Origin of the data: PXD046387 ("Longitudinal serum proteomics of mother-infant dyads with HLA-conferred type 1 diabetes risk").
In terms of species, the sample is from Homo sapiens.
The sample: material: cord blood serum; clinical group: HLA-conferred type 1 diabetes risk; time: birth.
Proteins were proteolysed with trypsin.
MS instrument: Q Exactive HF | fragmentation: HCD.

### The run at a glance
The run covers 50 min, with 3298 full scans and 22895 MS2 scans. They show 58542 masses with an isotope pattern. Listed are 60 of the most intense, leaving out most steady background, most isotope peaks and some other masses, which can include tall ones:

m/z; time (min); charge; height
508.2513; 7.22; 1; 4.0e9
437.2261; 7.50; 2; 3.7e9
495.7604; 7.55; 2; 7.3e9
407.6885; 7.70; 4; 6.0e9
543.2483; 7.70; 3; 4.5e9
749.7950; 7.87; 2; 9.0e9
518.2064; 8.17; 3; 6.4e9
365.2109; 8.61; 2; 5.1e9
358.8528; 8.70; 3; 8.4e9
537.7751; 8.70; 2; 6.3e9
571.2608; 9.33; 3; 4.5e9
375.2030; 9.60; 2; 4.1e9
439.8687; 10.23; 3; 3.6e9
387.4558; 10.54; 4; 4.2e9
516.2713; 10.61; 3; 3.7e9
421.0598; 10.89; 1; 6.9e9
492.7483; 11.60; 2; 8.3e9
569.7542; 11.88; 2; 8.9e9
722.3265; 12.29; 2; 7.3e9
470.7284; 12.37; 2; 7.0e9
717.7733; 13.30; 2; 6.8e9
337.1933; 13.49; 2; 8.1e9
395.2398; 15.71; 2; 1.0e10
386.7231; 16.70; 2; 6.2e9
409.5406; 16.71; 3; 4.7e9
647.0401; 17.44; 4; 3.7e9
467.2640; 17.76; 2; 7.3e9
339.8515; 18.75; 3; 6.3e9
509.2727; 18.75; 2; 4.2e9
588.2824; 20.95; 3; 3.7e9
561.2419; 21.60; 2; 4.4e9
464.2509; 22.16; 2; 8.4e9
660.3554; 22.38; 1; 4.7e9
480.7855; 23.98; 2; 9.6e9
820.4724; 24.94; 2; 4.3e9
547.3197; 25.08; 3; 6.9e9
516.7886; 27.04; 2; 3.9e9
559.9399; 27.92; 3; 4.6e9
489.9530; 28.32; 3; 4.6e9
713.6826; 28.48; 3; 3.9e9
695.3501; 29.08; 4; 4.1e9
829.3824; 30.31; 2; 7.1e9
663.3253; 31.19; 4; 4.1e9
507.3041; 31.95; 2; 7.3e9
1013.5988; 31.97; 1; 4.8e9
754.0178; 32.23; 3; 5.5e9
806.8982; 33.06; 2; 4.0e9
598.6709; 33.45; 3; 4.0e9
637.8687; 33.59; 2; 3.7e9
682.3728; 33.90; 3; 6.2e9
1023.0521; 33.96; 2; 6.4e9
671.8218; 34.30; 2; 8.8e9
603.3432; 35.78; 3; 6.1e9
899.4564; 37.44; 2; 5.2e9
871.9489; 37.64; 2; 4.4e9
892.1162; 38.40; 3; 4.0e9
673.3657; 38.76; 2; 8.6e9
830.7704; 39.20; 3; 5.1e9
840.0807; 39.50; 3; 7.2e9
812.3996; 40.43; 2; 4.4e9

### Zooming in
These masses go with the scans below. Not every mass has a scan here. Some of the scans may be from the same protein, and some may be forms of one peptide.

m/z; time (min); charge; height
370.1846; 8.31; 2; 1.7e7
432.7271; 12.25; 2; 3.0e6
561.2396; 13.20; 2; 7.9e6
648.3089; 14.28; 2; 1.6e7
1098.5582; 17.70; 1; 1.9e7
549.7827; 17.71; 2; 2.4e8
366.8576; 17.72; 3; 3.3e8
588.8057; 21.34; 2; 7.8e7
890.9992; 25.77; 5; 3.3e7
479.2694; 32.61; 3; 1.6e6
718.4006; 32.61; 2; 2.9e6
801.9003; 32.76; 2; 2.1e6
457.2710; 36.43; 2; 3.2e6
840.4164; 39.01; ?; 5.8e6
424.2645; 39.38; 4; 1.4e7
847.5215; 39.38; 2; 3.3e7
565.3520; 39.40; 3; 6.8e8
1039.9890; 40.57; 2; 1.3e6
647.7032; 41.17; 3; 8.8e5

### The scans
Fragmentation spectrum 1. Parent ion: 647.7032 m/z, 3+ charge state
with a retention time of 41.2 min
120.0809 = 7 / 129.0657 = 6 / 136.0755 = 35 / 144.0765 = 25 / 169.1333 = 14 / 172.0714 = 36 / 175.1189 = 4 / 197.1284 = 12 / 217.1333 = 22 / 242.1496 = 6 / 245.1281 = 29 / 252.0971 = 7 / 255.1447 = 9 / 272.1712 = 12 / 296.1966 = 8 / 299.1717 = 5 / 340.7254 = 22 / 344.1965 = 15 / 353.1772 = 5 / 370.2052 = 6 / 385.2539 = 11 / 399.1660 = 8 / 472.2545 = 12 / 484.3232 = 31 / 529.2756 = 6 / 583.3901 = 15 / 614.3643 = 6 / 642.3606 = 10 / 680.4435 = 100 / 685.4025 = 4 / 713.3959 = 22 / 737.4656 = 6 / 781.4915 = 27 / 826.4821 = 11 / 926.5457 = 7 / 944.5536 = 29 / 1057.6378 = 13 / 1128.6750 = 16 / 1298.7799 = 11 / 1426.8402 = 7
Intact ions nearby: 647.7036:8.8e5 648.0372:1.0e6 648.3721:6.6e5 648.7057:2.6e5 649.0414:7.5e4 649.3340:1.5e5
ID: (carb)-QPFVQGLALYTPVVLPR - strong
From: Angiotensinogen (AGT, P01019)
Peak assignments: {"imm(F)": 120.0809, "imm(Y)": 136.0755, "a1": 144.0765, "internal PV-CO": 169.1333, "b1": 172.0714, "y1": 175.1189, "internal PV": 197.1284, "internal PF-CO": 217.1333, "internal GLA": 242.1496, "internal PF": 245.1281, "b2-NH3": 252.0971, "y2-NH3": 255.1447, "y2": 272.1712, "internal PVV": 296.1966, "internal QGL": 299.1717, "y6²⁺": 340.7254, "internal PFV": 344.1965, "internal QGLA": 370.2052, "y3": 385.2539, "b3-NH3": 399.1660, "internal PFVQ": 472.2545, "y4": 484.3232, "internal PFVQG": 529.2756, "y5": 583.3901, "internal PFVQGL": 642.3606, "y6": 680.4435, "y7": 781.4915, "y8-H2O": 926.5457, "y8": 944.5536, "y9": 1057.6378, "y10": 1128.6750, "y12": 1298.7799, "y13": 1426.8402}

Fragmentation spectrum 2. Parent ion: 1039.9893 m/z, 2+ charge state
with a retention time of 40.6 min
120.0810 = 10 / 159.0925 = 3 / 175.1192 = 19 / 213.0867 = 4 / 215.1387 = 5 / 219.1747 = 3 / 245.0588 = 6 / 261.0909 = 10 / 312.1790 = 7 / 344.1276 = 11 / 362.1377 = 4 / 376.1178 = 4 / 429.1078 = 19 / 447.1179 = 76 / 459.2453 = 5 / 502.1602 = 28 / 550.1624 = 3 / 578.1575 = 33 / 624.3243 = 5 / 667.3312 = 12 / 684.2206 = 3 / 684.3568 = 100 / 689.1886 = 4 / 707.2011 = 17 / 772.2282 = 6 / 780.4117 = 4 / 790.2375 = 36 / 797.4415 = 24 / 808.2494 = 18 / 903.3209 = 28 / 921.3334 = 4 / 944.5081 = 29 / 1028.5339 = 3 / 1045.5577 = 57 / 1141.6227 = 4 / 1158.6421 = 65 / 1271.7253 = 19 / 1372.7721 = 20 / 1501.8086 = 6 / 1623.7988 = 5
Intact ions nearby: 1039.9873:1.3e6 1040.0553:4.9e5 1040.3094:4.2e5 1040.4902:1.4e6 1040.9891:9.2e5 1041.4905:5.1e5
ID: C(pyrocam)TSDMETILTFIPQFHR - moderate
From: Multimerin-1 (MMRN1, Q13201), if the peptide is right
Peak assignments: {"imm(F)": 120.0810, "y1": 175.1192, "internal TI": 215.1387, "b2": 245.0588, "internal ME": 261.0909, "y2": 312.1790, "internal MET-H2O": 344.1276, "internal MET": 362.1377, "internal DME": 376.1178, "b4-H2O": 429.1078, "b4": 447.1179, "y3": 459.2453, "a5": 550.1624, "b5": 578.1575, "y5-NH3": 667.3312, "y5": 684.3568, "b6-H2O": 689.1886, "b6": 707.2011, "y6-NH3": 780.4117, "b7-H2O": 790.2375, "y6": 797.4415, "b7": 808.2494, "b8-H2O": 903.3209, "b8": 921.3334, "y7": 944.5081, "y8-NH3": 1028.5339, "y8": 1045.5577, "y9-NH3": 1141.6227, "y9": 1158.6421, "y10": 1271.7253, "y11": 1372.7721, "y12": 1501.8086}

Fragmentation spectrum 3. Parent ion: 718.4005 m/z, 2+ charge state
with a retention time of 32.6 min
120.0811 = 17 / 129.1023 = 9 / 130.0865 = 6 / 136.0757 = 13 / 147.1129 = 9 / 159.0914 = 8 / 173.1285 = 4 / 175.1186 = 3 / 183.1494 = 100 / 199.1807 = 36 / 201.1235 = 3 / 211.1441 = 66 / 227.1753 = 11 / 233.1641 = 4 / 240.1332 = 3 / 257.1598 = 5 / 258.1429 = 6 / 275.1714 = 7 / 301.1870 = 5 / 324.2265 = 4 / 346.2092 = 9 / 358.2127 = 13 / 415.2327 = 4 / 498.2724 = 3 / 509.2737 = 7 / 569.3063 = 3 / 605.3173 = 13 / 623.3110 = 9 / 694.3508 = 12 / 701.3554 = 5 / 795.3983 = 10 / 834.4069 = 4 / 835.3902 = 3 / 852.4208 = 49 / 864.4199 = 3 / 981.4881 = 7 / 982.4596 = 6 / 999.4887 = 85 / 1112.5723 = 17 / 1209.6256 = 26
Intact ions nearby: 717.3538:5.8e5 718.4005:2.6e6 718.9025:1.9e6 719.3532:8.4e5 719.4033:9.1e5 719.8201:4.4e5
ID: IIPIFGTANYAQK - very strong
From: Immunoglobulin heavy variable 1-69 (IGHV1-69, P01742) (or a close relative)
Peak assignments: {"imm(F)": 120.0811, "y1-H2O": 129.1023, "y1-NH3": 130.0865, "imm(Y)": 136.0757, "y1": 147.1129, "internal IP-CO": 183.1494, "a2": 199.1807, "internal IP": 211.1441, "b2": 227.1753, "y2-H2O": 257.1598, "y2-NH3": 258.1429, "y2": 275.1714, "b3": 324.2265, "y3": 346.2092, "internal PIF": 358.2127, "internal PIFG": 415.2327, "y4": 509.2737, "y11²⁺": 605.3173, "y5": 623.3110, "y6": 694.3508, "y7": 795.3983, "y8-H2O": 834.4069, "y8-NH3": 835.3902, "y8": 852.4208, "y9-NH3": 982.4596, "y9": 999.4887, "y10": 1112.5723, "y11": 1209.6256}

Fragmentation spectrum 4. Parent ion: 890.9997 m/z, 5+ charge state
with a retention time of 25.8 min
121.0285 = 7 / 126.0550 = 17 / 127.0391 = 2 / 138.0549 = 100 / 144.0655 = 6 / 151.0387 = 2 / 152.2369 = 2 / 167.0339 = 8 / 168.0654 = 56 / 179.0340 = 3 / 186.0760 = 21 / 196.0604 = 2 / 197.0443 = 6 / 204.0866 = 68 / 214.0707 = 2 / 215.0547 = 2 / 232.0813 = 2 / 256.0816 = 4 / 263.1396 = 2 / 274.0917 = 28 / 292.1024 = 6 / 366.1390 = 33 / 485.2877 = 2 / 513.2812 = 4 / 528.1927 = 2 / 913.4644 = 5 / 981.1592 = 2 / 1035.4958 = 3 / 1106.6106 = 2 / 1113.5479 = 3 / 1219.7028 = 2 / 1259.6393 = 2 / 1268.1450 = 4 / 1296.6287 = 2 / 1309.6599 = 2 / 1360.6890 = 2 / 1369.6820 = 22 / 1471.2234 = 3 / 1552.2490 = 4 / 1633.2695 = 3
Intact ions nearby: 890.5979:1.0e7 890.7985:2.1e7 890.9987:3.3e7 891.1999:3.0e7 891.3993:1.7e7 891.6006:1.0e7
ID: VYIHPFHLVIHN(HexNAc4Hex5NeuAc1)ESTC(cam)EQLAK via the M+2 peak - strong
From: Angiotensinogen (AGT, P01019)
Peak assignments: {"oxonium HexNAc fragment": 138.0549, "oxonium HexNAc fragment": 144.0655, "oxonium HexNAc-2H2O": 168.0654, "oxonium HexNAc-H2O": 186.0760, "oxonium HexNAc": 204.0866, "b2": 263.1396, "oxonium NeuAc-H2O": 274.0917, "oxonium NeuAc": 292.1024, "oxonium HexHexNAc": 366.1390, "a4": 485.2877, "b4": 513.2812, "oxonium Hex2HexNAc": 528.1927, "Y1³⁺": 913.4644, "Y2³⁺": 981.1592, "b9": 1106.6106, "b10": 1219.7028, "Y0²⁺": 1268.1450, "Y1²⁺": 1369.6820, "Y2²⁺": 1471.2234, "Y3²⁺": 1552.2490, "Y4²⁺": 1633.2695}

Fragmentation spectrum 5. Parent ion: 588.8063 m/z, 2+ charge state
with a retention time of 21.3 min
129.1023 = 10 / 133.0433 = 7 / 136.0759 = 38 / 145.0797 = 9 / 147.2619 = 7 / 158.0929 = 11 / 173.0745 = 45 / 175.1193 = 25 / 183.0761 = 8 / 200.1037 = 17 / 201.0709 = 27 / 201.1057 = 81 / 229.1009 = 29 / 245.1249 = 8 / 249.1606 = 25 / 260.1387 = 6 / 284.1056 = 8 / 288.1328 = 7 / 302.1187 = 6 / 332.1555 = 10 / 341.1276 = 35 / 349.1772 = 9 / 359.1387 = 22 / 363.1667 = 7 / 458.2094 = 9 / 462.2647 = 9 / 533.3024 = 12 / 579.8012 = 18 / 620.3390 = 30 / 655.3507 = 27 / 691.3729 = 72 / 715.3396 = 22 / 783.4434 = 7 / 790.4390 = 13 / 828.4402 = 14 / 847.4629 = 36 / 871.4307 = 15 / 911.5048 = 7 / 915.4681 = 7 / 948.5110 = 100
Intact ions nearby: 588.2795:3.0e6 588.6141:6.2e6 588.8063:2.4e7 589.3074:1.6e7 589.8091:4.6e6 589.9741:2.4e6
ID: no reliable match

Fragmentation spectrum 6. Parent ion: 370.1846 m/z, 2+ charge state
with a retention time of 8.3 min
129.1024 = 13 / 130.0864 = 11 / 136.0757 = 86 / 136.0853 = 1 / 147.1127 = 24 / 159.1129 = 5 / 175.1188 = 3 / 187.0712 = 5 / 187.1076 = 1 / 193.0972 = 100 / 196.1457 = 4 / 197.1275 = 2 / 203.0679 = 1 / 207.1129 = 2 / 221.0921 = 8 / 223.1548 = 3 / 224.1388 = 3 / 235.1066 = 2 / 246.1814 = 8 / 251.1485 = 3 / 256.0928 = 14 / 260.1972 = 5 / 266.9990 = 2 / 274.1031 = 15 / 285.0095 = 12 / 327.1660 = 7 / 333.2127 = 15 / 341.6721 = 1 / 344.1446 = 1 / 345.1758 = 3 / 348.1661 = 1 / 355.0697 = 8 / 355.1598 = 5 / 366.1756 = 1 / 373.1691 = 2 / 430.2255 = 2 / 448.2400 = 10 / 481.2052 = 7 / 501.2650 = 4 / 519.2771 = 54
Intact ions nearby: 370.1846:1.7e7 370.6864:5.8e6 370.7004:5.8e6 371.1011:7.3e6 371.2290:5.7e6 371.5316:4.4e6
ID: GYADSVK - very strong
From: Immunoglobulin heavy variable 3-9 (IGHV3-9, P01782) (or a close relative)
Peak assignments: {"y1-H2O": 129.1024, "y1-NH3": 130.0864, "imm(Y)": 136.0757, "y1": 147.1127, "internal SV-CO": 159.1129, "internal AD": 187.0712, "internal SV": 187.1076, "a2": 193.0972, "internal DS": 203.0679, "internal YA-CO": 207.1129, "b2": 221.0921, "internal YA": 235.1066, "y2": 246.1814, "internal ADS-H2O": 256.0928, "internal ADS": 274.1031, "y3": 333.2127, "y6²⁺": 341.6721, "internal ADSV": 373.1691, "y4-H2O": 430.2255, "y4": 448.2400, "y5-H2O": 501.2650, "y5": 519.2771}

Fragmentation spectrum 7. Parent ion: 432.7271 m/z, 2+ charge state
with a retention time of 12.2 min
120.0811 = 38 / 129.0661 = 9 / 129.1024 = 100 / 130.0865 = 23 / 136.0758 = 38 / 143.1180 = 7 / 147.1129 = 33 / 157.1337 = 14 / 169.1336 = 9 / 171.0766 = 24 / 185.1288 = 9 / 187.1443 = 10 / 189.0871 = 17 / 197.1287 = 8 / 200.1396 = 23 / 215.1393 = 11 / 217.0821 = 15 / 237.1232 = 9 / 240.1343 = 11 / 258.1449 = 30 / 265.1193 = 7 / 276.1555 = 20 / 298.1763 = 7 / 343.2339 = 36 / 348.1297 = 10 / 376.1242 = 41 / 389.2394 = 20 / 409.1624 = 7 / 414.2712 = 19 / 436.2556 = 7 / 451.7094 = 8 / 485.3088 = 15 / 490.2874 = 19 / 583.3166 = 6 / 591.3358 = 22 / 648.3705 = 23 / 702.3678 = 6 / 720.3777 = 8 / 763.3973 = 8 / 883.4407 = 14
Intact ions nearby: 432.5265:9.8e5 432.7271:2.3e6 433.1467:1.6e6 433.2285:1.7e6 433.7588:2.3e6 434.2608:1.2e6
ID: TDYAAPVK - very strong
From: Immunoglobulin heavy variable 3-15 (IGHV3-15, A0A0B4J1V0)
Peak assignments: {"y1-H2O": 129.1024, "y1-NH3": 130.0865, "imm(Y)": 136.0758, "y1": 147.1129, "a2": 189.0871, "b2": 217.0821, "internal AAP": 240.1343, "y3": 343.2339, "y4": 414.2712, "y5": 485.3088, "y6": 648.3705, "y7": 763.3973}

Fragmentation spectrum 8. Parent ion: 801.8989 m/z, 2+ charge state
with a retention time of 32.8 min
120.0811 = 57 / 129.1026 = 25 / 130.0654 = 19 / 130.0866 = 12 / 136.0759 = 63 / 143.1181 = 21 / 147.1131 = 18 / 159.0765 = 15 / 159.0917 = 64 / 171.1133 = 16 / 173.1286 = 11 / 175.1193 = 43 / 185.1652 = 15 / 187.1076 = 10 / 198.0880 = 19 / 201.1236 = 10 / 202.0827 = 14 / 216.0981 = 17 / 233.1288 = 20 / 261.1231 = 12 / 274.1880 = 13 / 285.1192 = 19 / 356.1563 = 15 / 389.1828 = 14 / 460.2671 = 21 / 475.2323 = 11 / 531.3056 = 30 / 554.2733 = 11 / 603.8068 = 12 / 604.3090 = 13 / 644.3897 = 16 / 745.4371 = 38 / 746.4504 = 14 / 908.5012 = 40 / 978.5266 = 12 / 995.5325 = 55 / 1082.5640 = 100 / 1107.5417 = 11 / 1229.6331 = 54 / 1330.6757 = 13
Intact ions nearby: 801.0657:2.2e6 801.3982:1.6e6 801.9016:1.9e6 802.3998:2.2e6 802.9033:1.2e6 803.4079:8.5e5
ID: unassigned

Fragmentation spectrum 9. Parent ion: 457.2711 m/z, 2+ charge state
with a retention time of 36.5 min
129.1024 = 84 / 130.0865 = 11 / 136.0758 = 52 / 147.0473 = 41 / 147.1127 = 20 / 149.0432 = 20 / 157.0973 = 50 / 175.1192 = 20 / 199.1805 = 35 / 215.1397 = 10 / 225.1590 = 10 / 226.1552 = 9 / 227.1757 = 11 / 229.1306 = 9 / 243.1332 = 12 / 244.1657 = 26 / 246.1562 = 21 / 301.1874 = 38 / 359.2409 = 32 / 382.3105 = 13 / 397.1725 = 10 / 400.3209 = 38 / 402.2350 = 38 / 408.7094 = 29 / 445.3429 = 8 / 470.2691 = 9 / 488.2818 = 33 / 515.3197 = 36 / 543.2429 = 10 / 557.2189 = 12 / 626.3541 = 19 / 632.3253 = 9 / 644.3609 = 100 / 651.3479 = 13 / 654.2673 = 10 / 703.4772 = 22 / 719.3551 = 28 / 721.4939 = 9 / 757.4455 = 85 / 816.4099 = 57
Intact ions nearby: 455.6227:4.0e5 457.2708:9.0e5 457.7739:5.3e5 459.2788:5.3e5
ID: (carb)-LLELTGPK - strong
From: Alpha-1B-glycoprotein (A1BG, P04217)
Peak assignments: {"a1": 129.1024, "y1-NH3": 130.0865, "y1": 147.1127, "b1": 157.0973, "internal LT": 215.1397, "y2-H2O": 226.1552, "internal LE": 243.1332, "y2": 244.1657, "y3": 301.1874, "y4": 402.2350, "y5": 515.3197, "y6-H2O": 626.3541, "y6": 644.3609, "y7": 757.4455}

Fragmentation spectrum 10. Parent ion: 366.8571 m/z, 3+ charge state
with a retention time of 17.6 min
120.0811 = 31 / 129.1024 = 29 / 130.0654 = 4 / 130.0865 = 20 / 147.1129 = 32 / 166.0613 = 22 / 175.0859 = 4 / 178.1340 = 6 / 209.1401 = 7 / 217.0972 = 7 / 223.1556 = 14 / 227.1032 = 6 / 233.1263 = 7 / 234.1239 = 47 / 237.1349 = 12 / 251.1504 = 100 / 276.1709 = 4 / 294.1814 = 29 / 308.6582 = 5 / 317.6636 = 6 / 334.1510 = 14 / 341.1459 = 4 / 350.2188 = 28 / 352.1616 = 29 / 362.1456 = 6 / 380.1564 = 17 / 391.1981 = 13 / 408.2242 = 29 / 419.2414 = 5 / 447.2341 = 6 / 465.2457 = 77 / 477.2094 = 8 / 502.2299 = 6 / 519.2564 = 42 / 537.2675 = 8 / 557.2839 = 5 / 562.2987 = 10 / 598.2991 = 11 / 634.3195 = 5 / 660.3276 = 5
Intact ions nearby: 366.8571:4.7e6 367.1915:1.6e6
ID: LHVDPENFK - very strong
From: Hemoglobin subunit gamma-2 (HBG2, P69892) (or a close relative)
Peak assignments: {"imm(F)": 120.0811, "y1-H2O": 129.1024, "y1-NH3": 130.0865, "y1": 147.1129, "internal HV-CO": 209.1401, "a2": 223.1556, "internal PE": 227.1032, "b4²⁺": 233.1263, "internal HV": 237.1349, "b2": 251.1504, "y2-H2O": 276.1709, "y2": 294.1814, "y5-H2O²⁺": 308.6582, "y5²⁺": 317.6636, "internal PEN": 341.1459, "b3": 350.2188, "internal HVD": 352.1616, "y3-NH3": 391.1981, "y3": 408.2242, "b4-H2O": 447.2341, "b4": 465.2457, "y4-H2O": 519.2564, "y4": 537.2675, "b5": 562.2987, "y5": 634.3195}

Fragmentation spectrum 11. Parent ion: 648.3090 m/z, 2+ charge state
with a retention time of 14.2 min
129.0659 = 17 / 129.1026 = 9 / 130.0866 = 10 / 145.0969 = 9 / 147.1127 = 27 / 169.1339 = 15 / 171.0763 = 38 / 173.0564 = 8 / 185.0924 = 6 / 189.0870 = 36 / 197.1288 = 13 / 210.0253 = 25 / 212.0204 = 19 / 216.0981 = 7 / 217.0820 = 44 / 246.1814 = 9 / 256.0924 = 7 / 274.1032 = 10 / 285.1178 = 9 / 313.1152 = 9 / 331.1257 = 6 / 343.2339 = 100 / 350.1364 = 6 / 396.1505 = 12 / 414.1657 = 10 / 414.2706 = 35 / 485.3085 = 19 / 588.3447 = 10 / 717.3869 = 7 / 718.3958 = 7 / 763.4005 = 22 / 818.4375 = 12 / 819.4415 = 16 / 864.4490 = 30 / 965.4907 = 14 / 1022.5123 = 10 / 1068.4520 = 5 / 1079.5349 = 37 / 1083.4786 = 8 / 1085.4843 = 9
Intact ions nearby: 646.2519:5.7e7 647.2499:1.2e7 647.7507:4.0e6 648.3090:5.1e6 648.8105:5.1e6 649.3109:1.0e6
Against scan 7, this peptide measures about 431.16 Da heavier. The peaks in common include that scan's b2, y1, y3, y4, y5 and y7. Shifted by that mass: that scan's y6 to 1079.5349 (y11 here).
ID: TDGGTTDYAAPVK - very strong
From: Immunoglobulin heavy variable 3-15 (IGHV3-15, A0A0B4J1V0)
Peak assignments: {"y1-H2O": 129.1026, "y1-NH3": 130.0866, "y1": 147.1127, "internal PV-CO": 169.1339, "internal DG": 173.0564, "a2": 189.0870, "internal PV": 197.1288, "internal GGT": 216.0981, "b2": 217.0820, "y2": 246.1814, "b3-H2O": 256.0924, "b3": 274.1032, "b4-H2O": 313.1152, "b4": 331.1257, "y3": 343.2339, "internal DYA": 350.1364, "b5-H2O": 414.1657, "y4": 414.2706, "y5": 485.3085, "y7": 763.4005, "y8": 864.4490, "y9": 965.4907, "y10": 1022.5123, "y11": 1079.5349}

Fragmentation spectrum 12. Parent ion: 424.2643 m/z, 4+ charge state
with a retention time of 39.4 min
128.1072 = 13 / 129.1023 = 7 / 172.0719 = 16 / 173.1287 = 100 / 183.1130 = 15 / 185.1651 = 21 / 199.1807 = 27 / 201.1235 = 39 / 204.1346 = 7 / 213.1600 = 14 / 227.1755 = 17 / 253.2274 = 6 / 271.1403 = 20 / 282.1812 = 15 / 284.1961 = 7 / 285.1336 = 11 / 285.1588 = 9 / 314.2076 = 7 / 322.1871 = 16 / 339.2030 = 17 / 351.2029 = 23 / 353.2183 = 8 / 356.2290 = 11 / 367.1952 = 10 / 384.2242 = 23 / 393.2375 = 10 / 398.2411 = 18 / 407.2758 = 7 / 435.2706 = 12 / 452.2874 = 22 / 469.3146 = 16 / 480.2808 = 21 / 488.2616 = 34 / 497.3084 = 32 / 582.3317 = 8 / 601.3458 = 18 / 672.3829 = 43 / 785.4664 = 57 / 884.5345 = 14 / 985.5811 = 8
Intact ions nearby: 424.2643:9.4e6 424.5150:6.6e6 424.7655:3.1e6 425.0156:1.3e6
ID: LLGNVLVTVLAIHFGK - very strong
From: Hemoglobin subunit gamma-2 (HBG2, P69892) (or a close relative)
Peak assignments: {"y1-H2O": 129.1023, "internal GN": 172.0719, "internal VT-CO": 173.1287, "internal VT-H2O": 183.1130, "internal VL-CO": 185.1651, "a2": 199.1807, "internal VT": 201.1235, "y2": 204.1346, "internal VL": 213.1600, "b2": 227.1755, "internal GNV": 271.1403, "b3": 284.1961, "internal HF": 285.1336, "internal LVT": 314.2076, "internal AIH": 322.1871, "y3": 351.2029, "internal LGNV": 384.2242, "y7²⁺": 393.2375, "b4": 398.2411, "internal LAIH": 435.2706, "a5": 469.3146, "b5-NH3": 480.2808, "y4": 488.2616, "b5": 497.3084, "y5": 601.3458, "y6": 672.3829, "y7": 785.4664, "y8": 884.5345, "y9": 985.5811}

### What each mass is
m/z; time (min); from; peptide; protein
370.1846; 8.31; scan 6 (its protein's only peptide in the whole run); GYADSVK; IGHV3-9 (or a close relative) (rests on one peptide)
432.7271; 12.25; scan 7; TDYAAPVK; IGHV3-15
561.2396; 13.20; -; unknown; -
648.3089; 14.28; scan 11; TDGGTTDYAAPVK; IGHV3-15
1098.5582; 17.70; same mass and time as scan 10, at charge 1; LHVDPENFK; HBG2 (or a close relative)
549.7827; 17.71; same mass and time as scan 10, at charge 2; LHVDPENFK; HBG2 (or a close relative)
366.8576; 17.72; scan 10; LHVDPENFK; HBG2 (or a close relative)
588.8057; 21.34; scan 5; unknown; -
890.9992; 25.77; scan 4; VYIHPFHLVIHN(HexNAc4Hex5NeuAc1)ESTC(cam)EQLAK via the M+2 peak; AGT
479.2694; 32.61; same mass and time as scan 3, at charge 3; IIPIFGTANYAQK; IGHV1-69 (or a close relative)
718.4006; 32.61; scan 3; IIPIFGTANYAQK; IGHV1-69 (or a close relative)
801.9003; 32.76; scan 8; unknown; -
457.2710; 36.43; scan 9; (carb)-LLELTGPK; A1BG
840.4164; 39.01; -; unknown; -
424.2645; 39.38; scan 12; LLGNVLVTVLAIHFGK; HBG2 (or a close relative)
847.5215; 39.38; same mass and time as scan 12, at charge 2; LLGNVLVTVLAIHFGK; HBG2 (or a close relative)
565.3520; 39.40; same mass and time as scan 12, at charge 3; LLGNVLVTVLAIHFGK; HBG2 (or a close relative)
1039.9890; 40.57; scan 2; C(pyrocam)TSDMETILTFIPQFHR (uncertain); MMRN1, if the peptide is right
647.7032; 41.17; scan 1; (carb)-QPFVQGLALYTPVVLPR; AGT

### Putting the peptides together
- Scans 1 and 4: 2 peptides of Angiotensinogen (AGT, P01019). These scans cover residues 27-47 and 212-228 of its 476 residues.
- Scans 7 and 11: 2 peptides of Immunoglobulin heavy variable 3-15 (IGHV3-15, A0A0B4J1V0). These scans cover residues 74-86 of its 119 residues.
- Scans 10 and 12: 2 peptides of Hemoglobin subunit gamma-2 (HBG2, P69892). These scans cover residues 97-121 of its 147 residues. Each could also come from a close relative.